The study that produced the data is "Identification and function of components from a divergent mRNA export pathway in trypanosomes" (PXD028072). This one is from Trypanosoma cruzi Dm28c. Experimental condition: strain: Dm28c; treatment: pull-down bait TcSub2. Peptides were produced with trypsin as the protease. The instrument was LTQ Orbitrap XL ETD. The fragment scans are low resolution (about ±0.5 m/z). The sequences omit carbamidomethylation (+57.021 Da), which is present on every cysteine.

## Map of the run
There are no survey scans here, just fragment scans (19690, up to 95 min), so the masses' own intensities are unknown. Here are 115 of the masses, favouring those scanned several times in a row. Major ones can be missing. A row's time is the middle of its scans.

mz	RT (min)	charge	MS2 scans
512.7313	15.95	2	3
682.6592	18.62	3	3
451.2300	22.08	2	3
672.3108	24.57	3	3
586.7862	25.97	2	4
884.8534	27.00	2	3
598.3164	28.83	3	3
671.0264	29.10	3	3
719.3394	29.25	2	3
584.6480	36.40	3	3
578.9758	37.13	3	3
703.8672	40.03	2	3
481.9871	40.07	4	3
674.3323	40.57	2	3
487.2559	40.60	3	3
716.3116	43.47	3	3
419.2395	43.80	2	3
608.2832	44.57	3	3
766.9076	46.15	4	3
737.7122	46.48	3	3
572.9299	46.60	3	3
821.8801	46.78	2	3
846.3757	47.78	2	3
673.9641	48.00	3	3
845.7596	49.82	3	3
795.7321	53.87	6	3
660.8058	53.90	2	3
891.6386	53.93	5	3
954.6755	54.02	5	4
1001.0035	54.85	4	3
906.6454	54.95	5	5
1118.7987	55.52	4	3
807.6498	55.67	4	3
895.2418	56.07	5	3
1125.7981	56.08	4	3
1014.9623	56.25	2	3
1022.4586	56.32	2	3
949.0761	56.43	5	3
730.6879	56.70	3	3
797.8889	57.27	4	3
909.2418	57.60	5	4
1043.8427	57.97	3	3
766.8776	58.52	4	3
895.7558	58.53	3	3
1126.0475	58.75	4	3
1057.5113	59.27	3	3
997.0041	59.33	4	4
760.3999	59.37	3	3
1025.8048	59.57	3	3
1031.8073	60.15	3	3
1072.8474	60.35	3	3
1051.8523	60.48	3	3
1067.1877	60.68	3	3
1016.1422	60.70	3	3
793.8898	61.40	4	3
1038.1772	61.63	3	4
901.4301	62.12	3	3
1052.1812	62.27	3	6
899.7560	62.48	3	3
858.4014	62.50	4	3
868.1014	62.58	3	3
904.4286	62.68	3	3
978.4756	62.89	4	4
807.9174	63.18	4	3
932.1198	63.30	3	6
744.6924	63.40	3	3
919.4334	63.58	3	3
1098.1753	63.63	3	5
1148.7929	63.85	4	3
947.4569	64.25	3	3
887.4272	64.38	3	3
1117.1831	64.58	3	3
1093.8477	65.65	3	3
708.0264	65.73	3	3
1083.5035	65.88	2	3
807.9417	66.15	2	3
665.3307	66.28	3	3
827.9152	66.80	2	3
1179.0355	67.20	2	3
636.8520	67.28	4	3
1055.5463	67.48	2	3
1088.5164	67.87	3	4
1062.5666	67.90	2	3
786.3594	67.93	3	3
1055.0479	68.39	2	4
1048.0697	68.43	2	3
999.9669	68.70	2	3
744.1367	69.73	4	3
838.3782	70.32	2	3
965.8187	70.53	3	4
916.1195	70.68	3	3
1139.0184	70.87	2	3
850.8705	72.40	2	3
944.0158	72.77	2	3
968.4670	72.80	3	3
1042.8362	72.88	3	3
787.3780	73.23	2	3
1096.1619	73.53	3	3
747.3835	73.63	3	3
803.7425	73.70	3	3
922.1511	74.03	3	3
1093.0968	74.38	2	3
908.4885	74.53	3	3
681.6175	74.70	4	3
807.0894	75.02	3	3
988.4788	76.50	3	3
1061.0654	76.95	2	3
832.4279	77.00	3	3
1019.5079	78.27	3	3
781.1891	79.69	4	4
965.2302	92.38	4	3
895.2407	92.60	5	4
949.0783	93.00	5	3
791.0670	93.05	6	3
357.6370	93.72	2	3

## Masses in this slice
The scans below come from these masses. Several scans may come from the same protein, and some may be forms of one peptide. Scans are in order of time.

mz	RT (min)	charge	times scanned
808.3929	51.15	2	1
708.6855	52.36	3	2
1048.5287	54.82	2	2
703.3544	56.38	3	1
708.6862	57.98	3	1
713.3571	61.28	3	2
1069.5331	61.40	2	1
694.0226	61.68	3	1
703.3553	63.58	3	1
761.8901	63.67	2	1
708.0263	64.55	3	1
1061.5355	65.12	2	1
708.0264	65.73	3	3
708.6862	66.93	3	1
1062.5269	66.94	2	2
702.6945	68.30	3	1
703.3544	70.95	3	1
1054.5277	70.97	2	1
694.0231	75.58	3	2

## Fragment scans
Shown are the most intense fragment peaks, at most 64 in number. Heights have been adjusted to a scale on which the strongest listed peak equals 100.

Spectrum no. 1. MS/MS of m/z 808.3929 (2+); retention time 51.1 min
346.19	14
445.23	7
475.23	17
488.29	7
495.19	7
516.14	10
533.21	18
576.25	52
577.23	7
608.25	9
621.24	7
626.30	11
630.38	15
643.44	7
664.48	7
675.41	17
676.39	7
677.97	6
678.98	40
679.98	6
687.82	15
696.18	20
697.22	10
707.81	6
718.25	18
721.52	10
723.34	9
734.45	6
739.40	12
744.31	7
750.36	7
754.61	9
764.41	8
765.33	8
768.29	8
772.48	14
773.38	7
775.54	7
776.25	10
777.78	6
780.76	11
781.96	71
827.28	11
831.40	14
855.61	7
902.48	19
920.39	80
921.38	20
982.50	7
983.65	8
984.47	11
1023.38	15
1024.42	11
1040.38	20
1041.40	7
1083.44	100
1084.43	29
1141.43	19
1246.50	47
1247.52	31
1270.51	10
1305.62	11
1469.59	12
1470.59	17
Peptide call: GLAQYYMNVTEAQK, confident, 99%
Ions assigned: {"346.19": "y3", "475.23": "y4", "516.14": "b5-NH3", "533.21": "b5", "576.25": "y5", "577.23": "y5 M+1", "675.41": "y6", "676.39": "y6 M+1", "678.98": "y11-H2O 2+", "687.82": "y11 2+", "696.18": "b6", "697.22": "b6 M+1", "723.34": "y12 2+", "827.28": "b7", "920.39": "y8", "921.38": "y8 M+1", "1023.38": "b9-NH3", "1024.42": "b9-NH3 M+1", "1040.38": "b9", "1041.40": "b9 M+1", "1083.44": "y9", "1084.43": "y9 M+1", "1141.43": "b10", "1246.50": "y10", "1247.52": "y10 M+1", "1270.51": "b11", "1469.59": "b13"}

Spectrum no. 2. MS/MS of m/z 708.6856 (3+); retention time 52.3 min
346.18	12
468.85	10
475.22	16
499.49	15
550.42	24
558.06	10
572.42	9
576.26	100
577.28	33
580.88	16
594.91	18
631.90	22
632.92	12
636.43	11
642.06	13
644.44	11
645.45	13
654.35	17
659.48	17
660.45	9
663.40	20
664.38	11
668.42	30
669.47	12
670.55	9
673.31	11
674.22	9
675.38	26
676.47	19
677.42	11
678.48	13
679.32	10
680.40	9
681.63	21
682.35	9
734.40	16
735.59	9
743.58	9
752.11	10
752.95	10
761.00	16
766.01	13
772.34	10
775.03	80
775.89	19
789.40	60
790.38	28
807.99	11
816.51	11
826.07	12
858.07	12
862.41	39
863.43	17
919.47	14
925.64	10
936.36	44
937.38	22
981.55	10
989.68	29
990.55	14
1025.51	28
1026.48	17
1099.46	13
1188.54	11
Compared with scan 1, this peptide measures about 508.26 Da heavier. The peaks in common include scan 1's y3, y4, y5 and y6.
Peptide call: [+27.9949]-LTLHGLAQYYM[+15.9949]NVTEAQK, possible, 55%; else LT[+27.9949]LHGLAQYYM[+15.9949]NVTEAQK, unlikely, 25%; else anything else, unlikely, 20%
Same sequence; the site is what is uncertain.
Ions assigned (top candidate): {"346.18": "y3", "468.85": "y8 2+", "475.22": "y4", "550.42": "y9 2+ or b5", "576.26": "y5", "577.28": "y5 M+1", "594.91": "b10 2+", "631.90": "y10 2+", "659.48": "b11-H2O 2+", "663.40": "b6", "664.38": "b6 M+1", "668.42": "b11 2+", "675.38": "y6", "734.40": "b7", "735.59": "b7 M+1", "766.01": "b13-H2O 2+", "772.34": "y7-NH3", "775.03": "b13 2+", "789.40": "y7", "790.38": "y7 M+1", "816.51": "y14 2+ or b14-H2O 2+", "862.41": "b8", "863.43": "b8 M+1", "925.64": "b16 2+", "936.36": "y8", "937.38": "y8 M+1", "989.68": "b17 2+", "1025.51": "b9", "1026.48": "b9 M+1", "1099.46": "y9", "1188.54": "b10"}

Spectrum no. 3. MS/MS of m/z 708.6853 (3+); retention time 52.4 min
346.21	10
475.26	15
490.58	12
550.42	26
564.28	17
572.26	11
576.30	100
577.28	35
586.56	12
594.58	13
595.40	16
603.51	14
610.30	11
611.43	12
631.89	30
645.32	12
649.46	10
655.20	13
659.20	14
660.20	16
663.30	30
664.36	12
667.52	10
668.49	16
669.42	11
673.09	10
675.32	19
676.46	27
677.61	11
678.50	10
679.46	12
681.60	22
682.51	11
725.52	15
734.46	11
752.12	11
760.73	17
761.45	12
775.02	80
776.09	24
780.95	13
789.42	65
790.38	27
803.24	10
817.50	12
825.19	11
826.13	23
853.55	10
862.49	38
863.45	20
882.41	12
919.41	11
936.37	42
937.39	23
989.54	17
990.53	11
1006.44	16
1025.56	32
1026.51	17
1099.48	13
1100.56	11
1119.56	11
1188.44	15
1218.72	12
Peptide call: [+27.9949]-LTLHGLAQYYM[+15.9949]NVTEAQK, possible, 45%; else LT[+27.9949]LHGLAQYYM[+15.9949]NVTEAQK, possible, 40%; else anything else, unlikely, 15%
Same sequence; the site is what is uncertain.
Ions assigned (top candidate): {"346.21": "y3", "475.26": "y4", "550.42": "y9 2+ or b5", "576.30": "y5", "577.28": "y5 M+1", "631.89": "y10 2+", "663.30": "b6", "664.36": "b6 M+1", "668.49": "b11 2+", "675.32": "y6", "725.52": "b12 2+", "734.46": "b7", "775.02": "b13 2+", "789.42": "y7", "790.38": "y7 M+1", "862.49": "b8", "863.45": "b8 M+1", "919.41": "y8-NH3", "936.37": "y8", "937.39": "y8 M+1", "989.54": "b17 2+", "1025.56": "b9", "1026.51": "b9 M+1", "1099.48": "y9", "1100.56": "y9 M+1"}

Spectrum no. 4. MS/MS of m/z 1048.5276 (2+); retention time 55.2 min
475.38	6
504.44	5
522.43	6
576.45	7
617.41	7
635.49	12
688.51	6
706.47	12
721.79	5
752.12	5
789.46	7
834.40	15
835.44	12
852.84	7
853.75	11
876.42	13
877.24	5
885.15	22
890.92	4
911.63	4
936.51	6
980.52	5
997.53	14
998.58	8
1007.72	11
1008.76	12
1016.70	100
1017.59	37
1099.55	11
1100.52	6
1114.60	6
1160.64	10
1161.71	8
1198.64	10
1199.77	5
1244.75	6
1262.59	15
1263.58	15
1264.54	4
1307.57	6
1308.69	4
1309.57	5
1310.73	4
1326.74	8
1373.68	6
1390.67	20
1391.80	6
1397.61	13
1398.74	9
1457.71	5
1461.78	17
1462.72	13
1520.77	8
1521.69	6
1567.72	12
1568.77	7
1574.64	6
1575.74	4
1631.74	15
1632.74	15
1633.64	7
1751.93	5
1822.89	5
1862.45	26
Compared with scan 1, the neutral mass is about 480.27 Da heavier. The peaks in common include that scan's y4 and y5. Moved by the same mass: that scan's b7 to 1307.57 (b11 here), b9 to 1520.77 (b13 here).
Peptide call: LTLHGLAQYYM[+15.9949]NVTEAQK, confident, 99%
Ions assigned: {"475.38": "y4", "504.44": "b5-H2O", "522.43": "b5", "576.45": "y5", "617.41": "b6-H2O", "635.49": "b6", "688.51": "b7-H2O", "706.47": "b7", "789.46": "y7", "834.40": "b8", "885.15": "y15 2+", "936.51": "y8", "980.52": "b9-NH3", "997.53": "b9", "998.58": "b9 M+1", "1099.55": "y9", "1100.52": "y9 M+1", "1160.64": "b10", "1161.71": "b10 M+1", "1262.59": "y10", "1307.57": "b11", "1308.69": "b11 M+1", "1373.68": "y11-NH3", "1390.67": "y11", "1391.80": "y11 M+1", "1461.78": "y12", "1462.72": "y12 M+1", "1520.77": "b13", "1521.69": "b13 M+1", "1574.64": "y13", "1575.74": "y13 M+1", "1631.74": "y14", "1632.74": "y14 M+1", "1751.93": "y15-NH3"}

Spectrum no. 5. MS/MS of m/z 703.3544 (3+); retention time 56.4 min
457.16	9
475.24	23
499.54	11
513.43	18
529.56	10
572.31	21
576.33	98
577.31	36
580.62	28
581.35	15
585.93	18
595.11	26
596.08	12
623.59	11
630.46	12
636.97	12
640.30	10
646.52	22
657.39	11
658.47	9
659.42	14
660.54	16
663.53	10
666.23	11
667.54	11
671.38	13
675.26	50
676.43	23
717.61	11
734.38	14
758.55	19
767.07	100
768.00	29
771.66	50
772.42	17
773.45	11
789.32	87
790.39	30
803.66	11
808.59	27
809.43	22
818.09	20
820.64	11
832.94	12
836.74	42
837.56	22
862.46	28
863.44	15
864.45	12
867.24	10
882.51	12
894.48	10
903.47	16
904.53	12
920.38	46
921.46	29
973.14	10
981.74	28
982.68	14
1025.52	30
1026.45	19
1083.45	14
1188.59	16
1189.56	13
Peptide call: LT[+27.9949]LHGLAQYYMNVTEAQK, possible, 40%; else [+27.9949]-LTLHGLAQYYMNVTEAQK, unlikely, 35%; else anything else, unlikely, 25%
Same sequence; the site is what is uncertain.
Ions assigned (top candidate): {"475.24": "y4", "513.43": "b9 2+", "576.33": "y5", "577.31": "y5 M+1", "595.11": "b10 2+", "660.54": "b11 2+", "675.26": "y6", "676.43": "y6 M+1", "717.61": "b12 2+", "734.38": "b7", "767.07": "b13 2+", "789.32": "y7", "790.39": "y7 M+1", "808.59": "y14 2+ or b14-H2O 2+", "862.46": "b8", "863.44": "b8 M+1", "920.38": "y8", "921.46": "y8 M+1", "981.74": "b17 2+", "1025.52": "b9", "1026.45": "b9 M+1", "1083.45": "y9", "1188.59": "b10", "1189.56": "b10 M+1"}

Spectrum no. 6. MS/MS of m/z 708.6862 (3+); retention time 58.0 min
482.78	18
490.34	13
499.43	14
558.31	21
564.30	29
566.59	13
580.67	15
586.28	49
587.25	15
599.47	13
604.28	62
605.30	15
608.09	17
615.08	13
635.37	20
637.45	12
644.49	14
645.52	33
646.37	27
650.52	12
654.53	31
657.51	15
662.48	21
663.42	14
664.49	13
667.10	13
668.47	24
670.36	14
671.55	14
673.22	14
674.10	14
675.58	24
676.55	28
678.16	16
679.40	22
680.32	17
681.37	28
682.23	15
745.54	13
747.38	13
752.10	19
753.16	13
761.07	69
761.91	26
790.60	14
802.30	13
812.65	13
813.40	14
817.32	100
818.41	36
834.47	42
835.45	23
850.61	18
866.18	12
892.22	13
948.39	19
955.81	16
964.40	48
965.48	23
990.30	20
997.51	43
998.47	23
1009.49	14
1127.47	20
Peptide call: LTLHGLAQYYM[+15.9949]NVT[+27.9949]EAQK, unlikely, 35%; else anything else, likely, 65%
Ions assigned: {"499.43": "b9 2+", "564.30": "y9 2+", "586.28": "y5-H2O", "604.28": "y5", "605.30": "y5 M+1", "635.37": "b6", "645.52": "y10 2+ or b11-H2O 2+", "654.53": "b11 2+", "745.54": "y12 2+", "761.07": "b13 2+", "817.32": "y7", "818.41": "y7 M+1", "834.47": "b8", "835.45": "b8 M+1", "964.40": "y8", "965.48": "y8 M+1", "997.51": "b9", "998.47": "b9 M+1", "1127.47": "y9"}

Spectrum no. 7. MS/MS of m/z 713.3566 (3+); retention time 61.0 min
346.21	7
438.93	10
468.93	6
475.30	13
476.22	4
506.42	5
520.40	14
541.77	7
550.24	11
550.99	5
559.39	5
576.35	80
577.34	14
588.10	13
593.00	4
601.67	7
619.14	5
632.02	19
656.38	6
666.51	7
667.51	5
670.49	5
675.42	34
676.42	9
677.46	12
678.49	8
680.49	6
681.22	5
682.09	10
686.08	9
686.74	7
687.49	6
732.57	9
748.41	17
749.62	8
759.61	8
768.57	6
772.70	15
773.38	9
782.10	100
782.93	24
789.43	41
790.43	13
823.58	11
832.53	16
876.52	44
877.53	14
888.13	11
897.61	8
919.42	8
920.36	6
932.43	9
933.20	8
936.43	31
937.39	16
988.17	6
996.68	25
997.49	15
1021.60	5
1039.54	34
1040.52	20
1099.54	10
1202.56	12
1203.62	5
Relative to scan 4, this peptide measures about 42.01 Da heavier. The peaks in common include scan 4's y4, y5, y7, y8 and y9. Moved by the same mass: scan 4's b6 to 677.46, b7 to 748.41, b8 to 876.52, b9 to 1039.54, b10 to 1202.56.
Peptide call: [+42.0106]-LTLHGLAQYYM[+15.9949]NVTEAQK, possible, 60%; else anything else, possible, 40%
Ions assigned: {"346.21": "y3", "438.93": "b8 2+", "468.93": "y8 2+", "475.30": "y4", "476.22": "y4 M+1", "520.40": "b9 2+", "550.24": "y9 2+", "559.39": "y5-NH3", "576.35": "y5", "577.34": "y5 M+1", "632.02": "y10 2+", "666.51": "b11-H2O 2+", "675.42": "y6", "676.42": "y6 M+1", "677.46": "b6", "732.57": "b12 2+", "748.41": "b7", "782.10": "b13 2+", "789.43": "y7", "790.43": "y7 M+1", "823.58": "b14-H2O 2+", "832.53": "b14 2+", "876.52": "b8", "877.53": "b8 M+1", "888.13": "b15-H2O 2+", "919.42": "y8-NH3", "920.36": "y8-NH3 M+1", "932.43": "b16 2+ or y16-H2O 2+", "936.43": "y8", "937.39": "y8 M+1", "996.68": "b17 2+", "1021.60": "b9-H2O", "1039.54": "b9", "1040.52": "b9 M+1", "1099.54": "y9", "1202.56": "b10", "1203.62": "b10 M+1"}

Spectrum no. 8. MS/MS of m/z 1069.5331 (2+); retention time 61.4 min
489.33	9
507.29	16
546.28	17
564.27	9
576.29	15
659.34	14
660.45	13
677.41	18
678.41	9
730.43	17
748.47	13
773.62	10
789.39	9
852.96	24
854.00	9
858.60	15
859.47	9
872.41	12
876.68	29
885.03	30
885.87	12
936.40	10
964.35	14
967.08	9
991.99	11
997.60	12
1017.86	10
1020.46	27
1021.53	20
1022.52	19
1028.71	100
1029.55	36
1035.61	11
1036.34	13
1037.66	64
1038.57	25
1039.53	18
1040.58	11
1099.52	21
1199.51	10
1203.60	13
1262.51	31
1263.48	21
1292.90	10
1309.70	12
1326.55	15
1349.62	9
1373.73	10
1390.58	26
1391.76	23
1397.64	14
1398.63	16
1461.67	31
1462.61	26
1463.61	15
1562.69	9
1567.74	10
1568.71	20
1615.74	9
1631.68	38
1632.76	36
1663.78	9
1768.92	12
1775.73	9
Relative to scan 4, this peptide measures about 42.01 Da heavier. The peaks in common include that scan's y7, y8, y9, y10, y11, y12, y14 and y15 2+. Moved by the same mass: that scan's b5 to 564.27, b6 to 677.41, b7 to 748.47, b11 to 1349.62, b13 to 1562.69.
Peptide call: [+42.0106]-LTLHGLAQYYM[+15.9949]NVTEAQK, probable, 85%; else anything else, unlikely, 15%
Ions assigned: {"489.33": "b4-H2O", "507.29": "b4", "546.28": "b5-H2O", "564.27": "b5", "576.29": "y5", "659.34": "b6-H2O", "677.41": "b6", "678.41": "b6 M+1", "730.43": "b7-H2O", "748.47": "b7", "789.39": "y7", "885.03": "y15 2+", "936.40": "y8", "991.99": "y17 2+", "1099.52": "y9", "1262.51": "y10", "1263.48": "y10 M+1", "1349.62": "b11", "1390.58": "y11", "1391.76": "y11 M+1", "1461.67": "y12", "1462.61": "y12 M+1", "1562.69": "b13", "1631.68": "y14", "1632.76": "y14 M+1", "1663.78": "b14", "1768.92": "y15", "1775.73": "b15-NH3"}

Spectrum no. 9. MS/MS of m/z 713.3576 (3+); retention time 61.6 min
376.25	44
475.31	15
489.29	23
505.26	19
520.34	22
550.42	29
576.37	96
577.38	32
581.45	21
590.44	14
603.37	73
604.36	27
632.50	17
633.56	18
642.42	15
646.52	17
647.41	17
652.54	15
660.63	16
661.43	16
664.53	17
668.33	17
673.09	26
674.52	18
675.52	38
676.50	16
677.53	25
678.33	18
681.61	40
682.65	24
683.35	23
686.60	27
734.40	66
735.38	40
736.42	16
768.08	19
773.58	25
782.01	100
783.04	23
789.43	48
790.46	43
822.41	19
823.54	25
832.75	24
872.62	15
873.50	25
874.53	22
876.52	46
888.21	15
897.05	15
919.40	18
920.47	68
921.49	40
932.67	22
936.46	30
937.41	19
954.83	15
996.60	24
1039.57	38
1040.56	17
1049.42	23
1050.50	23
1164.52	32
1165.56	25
Same neutral mass as scan 8, in a different charge state and at about the same time. Recurring here: that scan's b6, y5, y7 and y8.
Peptide call: [+42.0106]-LTLHGLAQYYM[+15.9949]NVTEAQK, likely, 65%; else anything else, unlikely, 35%
Ions assigned: {"475.31": "y4", "489.29": "b4-H2O", "520.34": "b9 2+", "550.42": "y9 2+", "576.37": "y5", "577.38": "y5 M+1", "675.52": "b11 2+ or y6", "677.53": "b6", "782.01": "b13 2+", "789.43": "y7", "823.54": "b14-H2O 2+", "832.75": "b14 2+", "876.52": "b8", "897.05": "b15 2+", "919.40": "y8-NH3", "932.67": "b16 2+ or y16-H2O 2+", "936.46": "y8", "937.41": "y8 M+1", "996.60": "b17 2+", "1039.57": "b9", "1040.56": "b9 M+1"}

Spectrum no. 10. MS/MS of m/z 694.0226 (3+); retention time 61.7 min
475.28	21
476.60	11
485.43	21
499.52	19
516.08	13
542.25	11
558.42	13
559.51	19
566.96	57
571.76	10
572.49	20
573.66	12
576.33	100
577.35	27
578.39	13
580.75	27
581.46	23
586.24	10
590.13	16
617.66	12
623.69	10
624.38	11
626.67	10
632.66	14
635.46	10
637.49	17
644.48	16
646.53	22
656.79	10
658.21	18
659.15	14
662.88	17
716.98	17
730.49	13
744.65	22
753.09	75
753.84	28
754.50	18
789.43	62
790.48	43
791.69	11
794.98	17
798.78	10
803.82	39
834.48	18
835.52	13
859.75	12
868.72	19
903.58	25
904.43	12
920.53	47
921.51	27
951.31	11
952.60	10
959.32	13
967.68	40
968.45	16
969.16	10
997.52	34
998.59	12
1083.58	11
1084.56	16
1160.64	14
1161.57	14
Against scan 4, the neutral mass is about 15.99 Da lighter. The peaks in common include that scan's b6, b8, b9, b10, y4, y5 and y7. Shifted by that mass: scan 4's y8 to 920.53, y9 to 1083.58.
Peptide call: LTLHGLAQYYMNVTEAQK, confident, 99%
Ions assigned: {"475.28": "y4", "499.52": "b9 2+", "542.25": "y9 2+", "576.33": "y5", "577.35": "y5 M+1", "580.75": "b10 2+", "635.46": "b6", "646.53": "b11 2+", "753.09": "b13 2+", "789.43": "y7", "803.82": "b14 2+", "834.48": "b8", "903.58": "b16 2+", "920.53": "y8", "921.51": "y8 M+1", "967.68": "b17 2+", "997.52": "b9", "998.59": "b9 M+1", "1083.58": "y9", "1160.64": "b10"}

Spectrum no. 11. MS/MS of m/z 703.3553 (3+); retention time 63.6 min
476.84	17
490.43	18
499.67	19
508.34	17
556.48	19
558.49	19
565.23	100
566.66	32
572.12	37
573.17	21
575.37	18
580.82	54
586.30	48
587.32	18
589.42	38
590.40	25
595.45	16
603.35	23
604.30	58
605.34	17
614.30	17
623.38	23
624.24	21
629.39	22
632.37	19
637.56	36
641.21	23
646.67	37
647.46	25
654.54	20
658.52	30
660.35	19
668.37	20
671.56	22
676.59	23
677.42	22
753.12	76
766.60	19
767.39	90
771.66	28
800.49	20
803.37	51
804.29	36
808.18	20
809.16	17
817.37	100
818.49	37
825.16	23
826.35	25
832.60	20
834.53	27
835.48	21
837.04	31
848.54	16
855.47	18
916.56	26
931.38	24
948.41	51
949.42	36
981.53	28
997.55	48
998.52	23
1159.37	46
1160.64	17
Peptide call: LTLHGLAQYYMNVT[+27.9949]EAQK, unlikely, 30%; else anything else, likely, 70%
Ions assigned: {"490.43": "b9-H2O 2+", "556.48": "y9 2+", "580.82": "b10 2+", "604.30": "y5", "605.34": "y5 M+1", "637.56": "y10 2+ or b11-H2O 2+", "646.67": "b11 2+", "753.12": "b13 2+", "817.37": "y7", "818.49": "y7 M+1", "834.53": "b8", "931.38": "y8-NH3", "948.41": "y8", "949.42": "y8 M+1", "981.53": "b17 2+", "997.55": "b9", "998.52": "b9 M+1", "1160.64": "b10"}

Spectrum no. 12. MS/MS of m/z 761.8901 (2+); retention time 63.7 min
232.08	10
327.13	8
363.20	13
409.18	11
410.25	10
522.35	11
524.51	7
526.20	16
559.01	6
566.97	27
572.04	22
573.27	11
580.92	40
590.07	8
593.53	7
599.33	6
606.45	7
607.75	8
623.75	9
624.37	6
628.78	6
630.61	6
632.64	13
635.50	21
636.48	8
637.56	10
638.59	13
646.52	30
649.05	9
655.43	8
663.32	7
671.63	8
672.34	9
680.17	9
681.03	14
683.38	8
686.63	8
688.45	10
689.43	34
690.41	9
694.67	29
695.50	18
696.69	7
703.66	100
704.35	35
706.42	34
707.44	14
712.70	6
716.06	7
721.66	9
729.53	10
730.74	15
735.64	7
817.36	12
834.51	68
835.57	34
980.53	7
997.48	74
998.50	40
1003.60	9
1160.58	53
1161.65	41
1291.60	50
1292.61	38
Relative to scan 10, the neutral mass is about 557.28 Da lighter. The peaks in common include scan 10's b6, b8, b9, b10 and b10 2+. Shifted by that mass: scan 10's y7 to 232.08 (y2 here), y8 to 363.20 (y3 here), y9 to 526.20 (y4 here).
Peptide call: LTLHGLAQYYMNV, confident, 99%
Ions assigned: {"232.08": "y2", "363.20": "y3", "522.35": "b5", "526.20": "y4", "580.92": "b10 2+", "635.50": "b6", "636.48": "b6 M+1", "672.34": "y5-NH3", "688.45": "b7-H2O", "689.43": "y5", "690.41": "y5 M+1", "706.42": "b7", "707.44": "b7 M+1", "817.36": "y6", "834.51": "b8", "835.57": "b8 M+1", "980.53": "b9-NH3", "997.48": "b9", "998.50": "b9 M+1", "1160.58": "b10", "1161.65": "b10 M+1", "1291.60": "b11", "1292.61": "b11 M+1"}

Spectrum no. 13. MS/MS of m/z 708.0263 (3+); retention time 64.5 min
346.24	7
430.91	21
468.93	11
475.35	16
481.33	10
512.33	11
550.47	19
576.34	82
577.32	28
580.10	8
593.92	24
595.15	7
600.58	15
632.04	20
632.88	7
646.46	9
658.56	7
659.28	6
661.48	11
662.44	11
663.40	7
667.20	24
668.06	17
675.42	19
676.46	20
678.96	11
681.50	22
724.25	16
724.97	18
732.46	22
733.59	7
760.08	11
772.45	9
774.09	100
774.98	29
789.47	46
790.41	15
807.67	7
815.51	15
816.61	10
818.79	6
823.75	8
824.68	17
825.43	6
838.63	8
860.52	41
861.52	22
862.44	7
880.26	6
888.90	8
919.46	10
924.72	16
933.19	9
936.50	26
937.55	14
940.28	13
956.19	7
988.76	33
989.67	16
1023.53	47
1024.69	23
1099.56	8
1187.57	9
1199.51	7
Against scan 4, the neutral mass is about 26.02 Da heavier. Shared peaks include that scan's y4, y5, y7, y8 and y9. Shifted by that mass: that scan's b6 to 661.48, b7 to 732.46, b8 to 860.52, b9 to 1023.53.
Peptide call: [+26.0157]-LTLHGLAQYYM[+15.9949]NVTEAQK, possible, 60%; else anything else, possible, 40%
Ions assigned: {"346.24": "y3", "430.91": "b8 2+", "468.93": "y8 2+", "475.35": "y4", "512.33": "b9 2+", "550.47": "y9 2+", "576.34": "y5", "577.32": "y5 M+1", "593.92": "b10 2+", "632.04": "y10 2+", "661.48": "b6", "675.42": "y6", "724.25": "b12 2+", "732.46": "b7", "733.59": "b7 M+1", "772.45": "y7-NH3", "774.09": "b13 2+", "789.47": "y7", "790.41": "y7 M+1", "815.51": "b14-H2O 2+", "824.68": "b14 2+", "860.52": "b8", "861.52": "b8 M+1", "888.90": "b15 2+", "919.46": "y8-NH3", "924.72": "b16 2+", "936.50": "y8", "937.55": "y8 M+1", "988.76": "b17 2+", "1023.53": "b9", "1024.69": "b9 M+1", "1099.56": "y9"}

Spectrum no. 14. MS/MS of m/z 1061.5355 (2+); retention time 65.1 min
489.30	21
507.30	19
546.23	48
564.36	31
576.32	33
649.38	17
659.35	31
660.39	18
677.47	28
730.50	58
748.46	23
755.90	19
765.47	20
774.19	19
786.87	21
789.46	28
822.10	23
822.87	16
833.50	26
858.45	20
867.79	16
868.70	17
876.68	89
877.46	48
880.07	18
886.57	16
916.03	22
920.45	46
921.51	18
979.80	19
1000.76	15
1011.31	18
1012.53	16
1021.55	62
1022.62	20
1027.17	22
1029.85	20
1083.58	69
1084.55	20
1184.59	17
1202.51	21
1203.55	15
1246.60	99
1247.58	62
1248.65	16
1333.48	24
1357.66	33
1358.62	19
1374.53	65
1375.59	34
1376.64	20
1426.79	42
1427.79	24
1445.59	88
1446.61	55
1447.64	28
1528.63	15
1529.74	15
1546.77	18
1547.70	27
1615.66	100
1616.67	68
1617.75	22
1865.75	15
Against scan 8, this peptide measures about 16.00 Da lighter. Recurring here: scan 8's b4, b5, b6, b7, y5 and y7. Moved by the same mass: that scan's b13 to 1546.77, y8 to 920.45, y9 to 1083.58, y10 to 1246.60, y11 to 1374.53.
Peptide call: [+42.0106]-LTLHGLAQYYMNVTEAQK, probable, 85%; else anything else, unlikely, 15%
Ions assigned: {"489.30": "b4-H2O", "507.30": "b4", "546.23": "b5-H2O", "564.36": "b5", "576.32": "y5", "649.38": "a6", "659.35": "b6-H2O", "677.47": "b6", "730.50": "b7-H2O", "748.46": "b7", "789.46": "y7", "858.45": "b8-H2O", "876.68": "b8 or y15 2+", "920.45": "y8", "921.51": "y8 M+1", "1021.55": "b9-H2O", "1022.62": "b9-H2O M+1", "1083.58": "y9", "1084.55": "y9 M+1", "1184.59": "b10-H2O", "1202.51": "b10", "1203.55": "b10 M+1", "1246.60": "y10", "1247.58": "y10 M+1", "1357.66": "y11-NH3", "1358.62": "y11-NH3 M+1", "1374.53": "y11", "1375.59": "y11 M+1", "1445.59": "y12", "1446.61": "y12 M+1", "1546.77": "b13", "1615.66": "y14", "1616.67": "y14 M+1"}

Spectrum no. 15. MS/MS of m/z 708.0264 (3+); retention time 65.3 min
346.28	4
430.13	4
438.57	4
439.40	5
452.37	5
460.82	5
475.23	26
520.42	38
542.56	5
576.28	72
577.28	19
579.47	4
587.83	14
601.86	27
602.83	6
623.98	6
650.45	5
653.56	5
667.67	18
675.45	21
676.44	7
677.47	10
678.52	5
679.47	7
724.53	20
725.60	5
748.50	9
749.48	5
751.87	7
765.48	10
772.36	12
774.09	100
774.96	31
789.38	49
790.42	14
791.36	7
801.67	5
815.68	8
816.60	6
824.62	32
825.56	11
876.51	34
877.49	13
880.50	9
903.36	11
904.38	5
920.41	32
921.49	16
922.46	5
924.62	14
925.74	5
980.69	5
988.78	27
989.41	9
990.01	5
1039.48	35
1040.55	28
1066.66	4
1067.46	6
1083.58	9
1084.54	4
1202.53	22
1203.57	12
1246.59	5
The same neutral mass as scan 14, at another charge and at about the same time. Recurring here: scan 14's b6, b7, b10, y5, y7, y8, y9 and y10.
Peptide call: [+42.0106]-LTLHGLAQYYMNVTEAQK, possible, 55%; else anything else, possible, 45%
Ions assigned: {"346.28": "y3", "460.82": "y8 2+", "475.23": "y4", "520.42": "b9 2+", "576.28": "y5", "577.28": "y5 M+1", "601.86": "b10 2+", "623.98": "y10 2+", "667.67": "b11 2+", "675.45": "y6", "676.44": "y6 M+1", "677.47": "b6", "678.52": "b6 M+1", "724.53": "b12 2+", "748.50": "b7", "749.48": "b7 M+1", "772.36": "y7-NH3", "774.09": "b13 2+", "789.38": "y7", "790.42": "y7 M+1", "824.62": "b14 2+", "876.51": "b8", "877.49": "b8 M+1", "903.36": "y8-NH3", "904.38": "y8-NH3 M+1", "920.41": "y8", "921.49": "y8 M+1", "924.62": "b16 2+ or y16-H2O 2+", "988.78": "b17 2+", "1039.48": "b9", "1040.55": "b9 M+1", "1083.58": "y9", "1084.54": "y9 M+1", "1202.53": "b10", "1203.57": "b10 M+1", "1246.59": "y10"}

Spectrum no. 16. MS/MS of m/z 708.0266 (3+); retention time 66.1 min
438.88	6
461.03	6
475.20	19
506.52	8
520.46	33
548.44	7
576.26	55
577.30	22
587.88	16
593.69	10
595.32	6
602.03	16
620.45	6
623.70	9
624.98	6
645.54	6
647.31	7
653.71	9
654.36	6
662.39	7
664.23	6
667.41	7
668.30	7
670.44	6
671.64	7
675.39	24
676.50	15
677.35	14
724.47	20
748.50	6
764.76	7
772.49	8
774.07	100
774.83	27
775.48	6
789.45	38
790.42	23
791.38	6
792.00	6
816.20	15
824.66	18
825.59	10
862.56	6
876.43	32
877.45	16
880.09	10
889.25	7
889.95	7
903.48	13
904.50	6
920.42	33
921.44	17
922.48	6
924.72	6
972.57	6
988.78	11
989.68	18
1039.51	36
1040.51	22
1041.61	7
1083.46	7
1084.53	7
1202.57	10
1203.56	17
The same neutral mass as scan 14, in a different charge state. Shared peaks include scan 14's b7, b10, y5, y7, y8 and y9.
Peptide call: [+42.0106]-LTLHGLAQYYMNVTEAQK, possible, 60%; else anything else, possible, 40%
Ions assigned: {"438.88": "b8 2+", "475.20": "y4", "520.46": "b9 2+", "576.26": "y5", "577.30": "y5 M+1", "602.03": "b10 2+", "623.70": "y10 2+", "667.41": "b11 2+", "675.39": "y6", "724.47": "b12 2+", "748.50": "b7", "774.07": "b13 2+", "789.45": "y7", "790.42": "y7 M+1", "824.66": "b14 2+", "876.43": "b8", "877.45": "b8 M+1", "880.09": "b15-H2O 2+", "903.48": "y8-NH3", "904.50": "y8-NH3 M+1", "920.42": "y8", "921.44": "y8 M+1", "988.78": "b17 2+", "1039.51": "b9", "1040.51": "b9 M+1", "1083.46": "y9", "1202.57": "b10"}

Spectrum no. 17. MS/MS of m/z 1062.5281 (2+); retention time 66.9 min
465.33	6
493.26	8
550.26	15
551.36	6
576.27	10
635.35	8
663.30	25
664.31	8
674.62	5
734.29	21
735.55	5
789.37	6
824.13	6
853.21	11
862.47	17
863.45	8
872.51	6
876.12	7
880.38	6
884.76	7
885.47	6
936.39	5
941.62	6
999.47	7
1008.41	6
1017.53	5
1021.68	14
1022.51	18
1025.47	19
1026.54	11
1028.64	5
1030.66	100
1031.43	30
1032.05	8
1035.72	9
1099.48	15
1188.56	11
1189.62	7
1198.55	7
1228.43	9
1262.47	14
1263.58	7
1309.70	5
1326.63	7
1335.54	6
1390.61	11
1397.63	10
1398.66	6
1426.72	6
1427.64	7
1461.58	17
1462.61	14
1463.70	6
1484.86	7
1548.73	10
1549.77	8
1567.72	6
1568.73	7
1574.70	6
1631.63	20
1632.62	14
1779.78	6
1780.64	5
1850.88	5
Compared with scan 4, this peptide measures about 28.00 Da heavier. Shared peaks include scan 4's y5, y7, y8, y9, y10, y11, y12 and y13. Moved by the same mass: that scan's b5 to 550.26, b6 to 663.30, b7 to 734.29, b8 to 862.47, b9 to 1025.47.
Peptide call: [+27.9949]-LTLHGLAQYYM[+15.9949]NVTEAQK, likely, 65%; else LT[+27.9949]LHGLAQYYM[+15.9949]NVTEAQK, unlikely, 25%; else anything else, unlikely, 10%
Same sequence; the site is what is uncertain.
Ions assigned (top candidate): {"465.33": "a4", "493.26": "b4", "550.26": "b5", "551.36": "b5 M+1", "576.27": "y5", "635.35": "a6", "663.30": "b6", "664.31": "b6 M+1", "734.29": "b7", "789.37": "y7", "862.47": "b8", "863.45": "b8 M+1", "936.39": "y8", "941.62": "y16 2+", "1008.41": "b9-NH3", "1025.47": "b9", "1026.54": "b9 M+1", "1099.48": "y9", "1188.56": "b10", "1189.62": "b10 M+1", "1262.47": "y10", "1263.58": "y10 M+1", "1335.54": "b11", "1390.61": "y11", "1461.58": "y12", "1462.61": "y12 M+1", "1548.73": "b13", "1549.77": "b13 M+1", "1574.70": "y13", "1631.63": "y14 or b14-H2O"}

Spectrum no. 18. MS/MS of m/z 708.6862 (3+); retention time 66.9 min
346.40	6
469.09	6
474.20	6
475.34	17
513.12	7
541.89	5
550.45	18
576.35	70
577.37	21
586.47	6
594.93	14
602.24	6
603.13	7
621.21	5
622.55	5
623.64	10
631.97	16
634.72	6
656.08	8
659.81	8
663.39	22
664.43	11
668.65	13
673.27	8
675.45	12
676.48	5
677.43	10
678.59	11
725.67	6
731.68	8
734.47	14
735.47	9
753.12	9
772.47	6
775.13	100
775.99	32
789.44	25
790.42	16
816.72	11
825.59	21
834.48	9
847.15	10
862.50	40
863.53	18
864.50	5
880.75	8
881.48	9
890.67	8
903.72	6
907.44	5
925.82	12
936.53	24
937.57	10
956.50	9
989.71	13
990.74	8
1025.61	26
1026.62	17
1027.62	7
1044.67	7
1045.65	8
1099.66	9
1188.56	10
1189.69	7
Against scan 4, this peptide measures about 28.00 Da heavier. Recurring here: that scan's y4, y5, y7, y8 and y9. Moved by the same mass: that scan's b6 to 663.39, b7 to 734.47, b8 to 862.50, b9 to 1025.61, b10 to 1188.56.
Peptide call: [+27.9949]-LTLHGLAQYYM[+15.9949]NVTEAQK, possible, 60%; else LT[+27.9949]LHGLAQYYM[+15.9949]NVTEAQK, unlikely, 25%; else anything else, unlikely, 15%
Same sequence; the site is what is uncertain.
Ions assigned (top candidate): {"346.40": "y3", "475.34": "y4", "550.45": "y9 2+ or b5", "576.35": "y5", "577.37": "y5 M+1", "594.93": "b10 2+", "631.97": "y10 2+", "663.39": "b6", "664.43": "b6 M+1", "668.65": "b11 2+", "675.45": "y6", "676.48": "y6 M+1", "731.68": "y12 2+", "734.47": "b7", "772.47": "y7-NH3", "775.13": "b13 2+", "789.44": "y7", "790.42": "y7 M+1", "816.72": "y14 2+ or b14-H2O 2+", "825.59": "b14 2+", "862.50": "b8", "863.53": "b8 M+1", "925.82": "b16 2+", "936.53": "y8", "937.57": "y8 M+1", "989.71": "b17 2+", "1025.61": "b9", "1026.62": "b9 M+1", "1099.66": "y9", "1188.56": "b10", "1189.69": "b10 M+1"}

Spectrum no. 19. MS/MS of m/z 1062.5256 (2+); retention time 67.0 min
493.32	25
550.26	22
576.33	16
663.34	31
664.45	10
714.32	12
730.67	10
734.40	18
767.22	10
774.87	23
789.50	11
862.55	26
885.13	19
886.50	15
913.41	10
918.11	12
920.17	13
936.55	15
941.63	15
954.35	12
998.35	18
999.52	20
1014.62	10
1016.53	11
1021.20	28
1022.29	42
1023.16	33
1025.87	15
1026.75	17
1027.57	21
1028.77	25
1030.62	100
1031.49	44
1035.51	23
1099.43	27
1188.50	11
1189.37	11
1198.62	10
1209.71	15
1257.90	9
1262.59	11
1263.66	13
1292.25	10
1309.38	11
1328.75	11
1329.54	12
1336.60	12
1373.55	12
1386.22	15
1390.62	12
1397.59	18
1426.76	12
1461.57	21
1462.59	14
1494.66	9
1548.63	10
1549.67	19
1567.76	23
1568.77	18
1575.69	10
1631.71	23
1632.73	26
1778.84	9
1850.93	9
Against scan 4, this peptide measures about 28.00 Da heavier. Recurring here: scan 4's y7, y8, y9, y10, y11, y12, y14 and y15 2+. Shifted by that mass: that scan's b5 to 550.26, b6 to 663.34, b7 to 734.40, b8 to 862.55, b10 to 1188.50.
Peptide call: [+27.9949]-LTLHGLAQYYM[+15.9949]NVTEAQK, likely, 65%; else LT[+27.9949]LHGLAQYYM[+15.9949]NVTEAQK, unlikely, 20%
Same sequence; the site is what is uncertain.
Ions assigned (top candidate): {"493.32": "b4", "550.26": "b5", "576.33": "y5", "663.34": "b6", "664.45": "b6 M+1", "734.40": "b7", "774.87": "b13 2+", "789.50": "y7", "862.55": "b8", "885.13": "y15 2+", "936.55": "y8", "941.63": "y16 2+", "1099.43": "y9", "1188.50": "b10", "1262.59": "y10", "1373.55": "y11-NH3", "1390.62": "y11", "1461.57": "y12", "1462.59": "y12 M+1", "1548.63": "b13", "1631.71": "y14", "1632.73": "b14-NH3", "1778.84": "b15"}

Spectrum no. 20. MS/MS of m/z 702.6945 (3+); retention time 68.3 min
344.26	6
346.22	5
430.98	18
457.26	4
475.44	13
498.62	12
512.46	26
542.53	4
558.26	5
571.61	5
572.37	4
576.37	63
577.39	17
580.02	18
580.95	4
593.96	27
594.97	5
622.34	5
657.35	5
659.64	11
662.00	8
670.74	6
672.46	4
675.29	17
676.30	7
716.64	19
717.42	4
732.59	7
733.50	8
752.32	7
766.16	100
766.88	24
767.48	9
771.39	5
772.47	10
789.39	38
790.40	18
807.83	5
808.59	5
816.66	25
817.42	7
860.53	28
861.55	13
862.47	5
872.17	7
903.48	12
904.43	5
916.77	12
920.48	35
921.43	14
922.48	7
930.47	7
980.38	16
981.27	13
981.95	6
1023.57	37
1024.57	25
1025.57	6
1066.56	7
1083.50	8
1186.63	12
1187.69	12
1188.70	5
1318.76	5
Relative to scan 10, this peptide measures about 26.02 Da heavier. Shared peaks include scan 10's y4, y5, y7, y8, y9 and y9 2+. Moved by the same mass, divided by the ion's charge: scan 10's b8 to 860.53, b9 to 1023.57, b9 2+ to 512.46, b10 to 1186.63, b10 2+ to 593.96.
Peptide call: [+26.0157]-LTLHGLAQYYMNVTEAQK, possible, 55%; else anything else, possible, 45%
Ions assigned: {"346.22": "y3", "430.98": "b8 2+", "457.26": "y4-H2O", "475.44": "y4", "512.46": "b9 2+", "542.53": "y9 2+", "558.26": "y5-H2O", "576.37": "y5", "577.39": "y5 M+1", "593.96": "b10 2+", "657.35": "y6-H2O", "659.64": "b11 2+", "675.29": "y6", "676.30": "y6 M+1", "716.64": "b12 2+", "732.59": "b7", "766.16": "b13 2+", "772.47": "y7-NH3", "789.39": "y7", "790.40": "y7 M+1", "816.66": "b14 2+", "860.53": "b8", "861.55": "b8 M+1", "903.48": "y8-NH3", "904.43": "y8-NH3 M+1", "916.77": "b16 2+", "920.48": "y8", "921.43": "y8 M+1", "980.38": "b17 2+", "1023.57": "b9", "1024.57": "b9 M+1", "1083.50": "y9", "1186.63": "b10"}

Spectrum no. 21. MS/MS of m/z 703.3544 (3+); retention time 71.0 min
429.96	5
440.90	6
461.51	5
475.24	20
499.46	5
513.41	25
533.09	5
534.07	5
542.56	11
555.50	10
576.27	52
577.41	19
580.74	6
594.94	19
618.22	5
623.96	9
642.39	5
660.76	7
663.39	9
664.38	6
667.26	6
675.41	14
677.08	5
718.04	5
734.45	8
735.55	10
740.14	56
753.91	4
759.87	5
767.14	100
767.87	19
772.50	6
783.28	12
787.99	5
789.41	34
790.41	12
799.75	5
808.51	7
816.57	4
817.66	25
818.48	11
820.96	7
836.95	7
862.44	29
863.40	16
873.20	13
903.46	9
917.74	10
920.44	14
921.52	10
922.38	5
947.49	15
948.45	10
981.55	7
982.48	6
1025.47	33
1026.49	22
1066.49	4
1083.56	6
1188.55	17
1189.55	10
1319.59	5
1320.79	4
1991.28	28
Peptide call: [+27.9949]-LTLHGLAQYYMNVTEAQK, unlikely, 25%; else LT[+27.9949]LHGLAQYYMNVTEAQK, unlikely, 25%; else anything else, possible, 50%
Same sequence; the site is what is uncertain.
Ions assigned (top candidate): {"475.24": "y4", "513.41": "b9 2+", "542.56": "y9 2+", "576.27": "y5", "577.41": "y5 M+1", "594.94": "b10 2+", "623.96": "y10 2+", "663.39": "b6", "675.41": "y6", "734.45": "b7", "767.14": "b13 2+", "789.41": "y7", "790.41": "y7 M+1", "817.66": "b14 2+", "862.44": "b8", "863.40": "b8 M+1", "873.20": "b15-H2O 2+", "903.46": "y8-NH3", "917.74": "b16 2+", "920.44": "y8", "921.52": "y8 M+1", "981.55": "b17 2+", "1025.47": "b9", "1026.49": "b9 M+1", "1066.49": "y9-NH3", "1083.56": "y9", "1188.55": "b10", "1189.55": "b10 M+1", "1319.59": "b11", "1320.79": "b11 M+1"}

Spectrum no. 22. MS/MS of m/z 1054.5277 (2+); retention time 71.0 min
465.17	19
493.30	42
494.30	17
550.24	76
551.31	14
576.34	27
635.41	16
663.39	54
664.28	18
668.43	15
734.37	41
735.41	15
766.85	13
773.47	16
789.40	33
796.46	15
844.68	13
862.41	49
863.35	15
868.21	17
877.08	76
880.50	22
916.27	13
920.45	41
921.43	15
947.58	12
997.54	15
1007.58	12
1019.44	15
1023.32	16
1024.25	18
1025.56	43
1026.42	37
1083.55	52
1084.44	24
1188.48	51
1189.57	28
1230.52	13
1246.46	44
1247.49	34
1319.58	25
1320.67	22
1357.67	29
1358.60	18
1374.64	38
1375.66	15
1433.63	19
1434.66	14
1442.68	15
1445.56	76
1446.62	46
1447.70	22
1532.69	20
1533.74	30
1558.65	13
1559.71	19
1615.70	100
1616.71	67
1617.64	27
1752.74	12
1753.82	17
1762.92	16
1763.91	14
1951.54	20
Peptide call: no reliable match

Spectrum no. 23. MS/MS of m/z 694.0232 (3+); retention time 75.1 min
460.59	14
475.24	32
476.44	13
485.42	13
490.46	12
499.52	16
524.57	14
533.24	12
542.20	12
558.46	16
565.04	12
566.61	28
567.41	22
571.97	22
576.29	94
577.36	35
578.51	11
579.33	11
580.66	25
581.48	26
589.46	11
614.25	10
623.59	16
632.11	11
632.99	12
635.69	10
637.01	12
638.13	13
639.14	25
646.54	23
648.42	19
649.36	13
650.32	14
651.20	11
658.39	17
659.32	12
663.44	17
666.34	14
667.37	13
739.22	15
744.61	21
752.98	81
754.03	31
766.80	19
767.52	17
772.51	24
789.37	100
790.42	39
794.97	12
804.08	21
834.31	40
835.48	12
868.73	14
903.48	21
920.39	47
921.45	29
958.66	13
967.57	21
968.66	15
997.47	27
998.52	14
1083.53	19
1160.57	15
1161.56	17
The same precursor as scan 10, but 13 min later. Shared peaks include scan 10's b13 2+, b17 2+, y4, y5, y7, y8, y9 and y9 2+.
Peptide call: LTLHGLAQYYMNVTEAQK, confident, 99%
Ions assigned: {"475.24": "y4", "476.44": "y4 M+1", "499.52": "b9 2+", "542.20": "y9 2+", "576.29": "y5", "577.36": "y5 M+1", "646.54": "b11 2+", "752.98": "b13 2+", "789.37": "y7", "790.42": "y7 M+1", "834.31": "b8", "835.48": "b8 M+1", "903.48": "b16 2+ or y8-NH3", "920.39": "y8", "921.45": "y8 M+1", "967.57": "b17 2+", "997.47": "b9", "998.52": "b9 M+1", "1083.53": "y9", "1160.57": "b10"}

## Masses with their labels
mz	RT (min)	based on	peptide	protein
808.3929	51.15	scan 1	GLAQYYMNVTEAQK	RNA helicase (V5B1V6)
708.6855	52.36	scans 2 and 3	[+27.9949]-LTLHGLAQYYM[+15.9949]NVTEAQK (uncertain)	RNA helicase (V5B1V6), if the peptide is right
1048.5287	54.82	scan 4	LTLHGLAQYYM[+15.9949]NVTEAQK	RNA helicase (V5B1V6)
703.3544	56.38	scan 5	LT[+27.9949]LHGLAQYYMNVTEAQK (only a guess)	RNA helicase (V5B1V6), if the peptide is right
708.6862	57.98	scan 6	LTLHGLAQYYM[+15.9949]NVT[+27.9949]EAQK (only a guess)	RNA helicase (V5B1V6), if the peptide is right
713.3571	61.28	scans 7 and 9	[+42.0106]-LTLHGLAQYYM[+15.9949]NVTEAQK (uncertain)	RNA helicase (V5B1V6), if the peptide is right
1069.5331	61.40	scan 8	[+42.0106]-LTLHGLAQYYM[+15.9949]NVTEAQK	RNA helicase (V5B1V6)
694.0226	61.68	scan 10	LTLHGLAQYYMNVTEAQK	RNA helicase (V5B1V6)
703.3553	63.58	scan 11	LTLHGLAQYYMNVT[+27.9949]EAQK (only a guess)	RNA helicase (V5B1V6), if the peptide is right
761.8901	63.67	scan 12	LTLHGLAQYYMNV	RNA helicase (V5B1V6)
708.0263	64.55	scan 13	[+26.0157]-LTLHGLAQYYM[+15.9949]NVTEAQK (uncertain)	RNA helicase (V5B1V6), if the peptide is right
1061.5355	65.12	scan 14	[+42.0106]-LTLHGLAQYYMNVTEAQK	RNA helicase (V5B1V6)
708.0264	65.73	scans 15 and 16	[+42.0106]-LTLHGLAQYYMNVTEAQK (uncertain)	RNA helicase (V5B1V6), if the peptide is right
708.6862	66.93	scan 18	[+27.9949]-LTLHGLAQYYM[+15.9949]NVTEAQK (uncertain)	RNA helicase (V5B1V6), if the peptide is right
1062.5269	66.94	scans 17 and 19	[+27.9949]-LTLHGLAQYYM[+15.9949]NVTEAQK (site uncertain)	RNA helicase (V5B1V6)
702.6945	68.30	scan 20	[+26.0157]-LTLHGLAQYYMNVTEAQK (uncertain)	RNA helicase (V5B1V6), if the peptide is right
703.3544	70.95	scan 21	[+27.9949]-LTLHGLAQYYMNVTEAQK (only a guess)	RNA helicase (V5B1V6), if the peptide is right
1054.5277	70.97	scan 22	no label	-
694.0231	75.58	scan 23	LTLHGLAQYYMNVTEAQK	RNA helicase (V5B1V6)

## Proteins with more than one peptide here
- Scans 1, 3, 4, 8, 10, 12, 14, 17, 19 and 23: 3 peptides of RNA helicase (TCDM_04204, V5B1V6). These scans cover residues 253-270 of its 436 residues. Scans 2, 5, 6, 7, 9, 11, 13, 15, 16, 18, 20 and 21 may belong here too.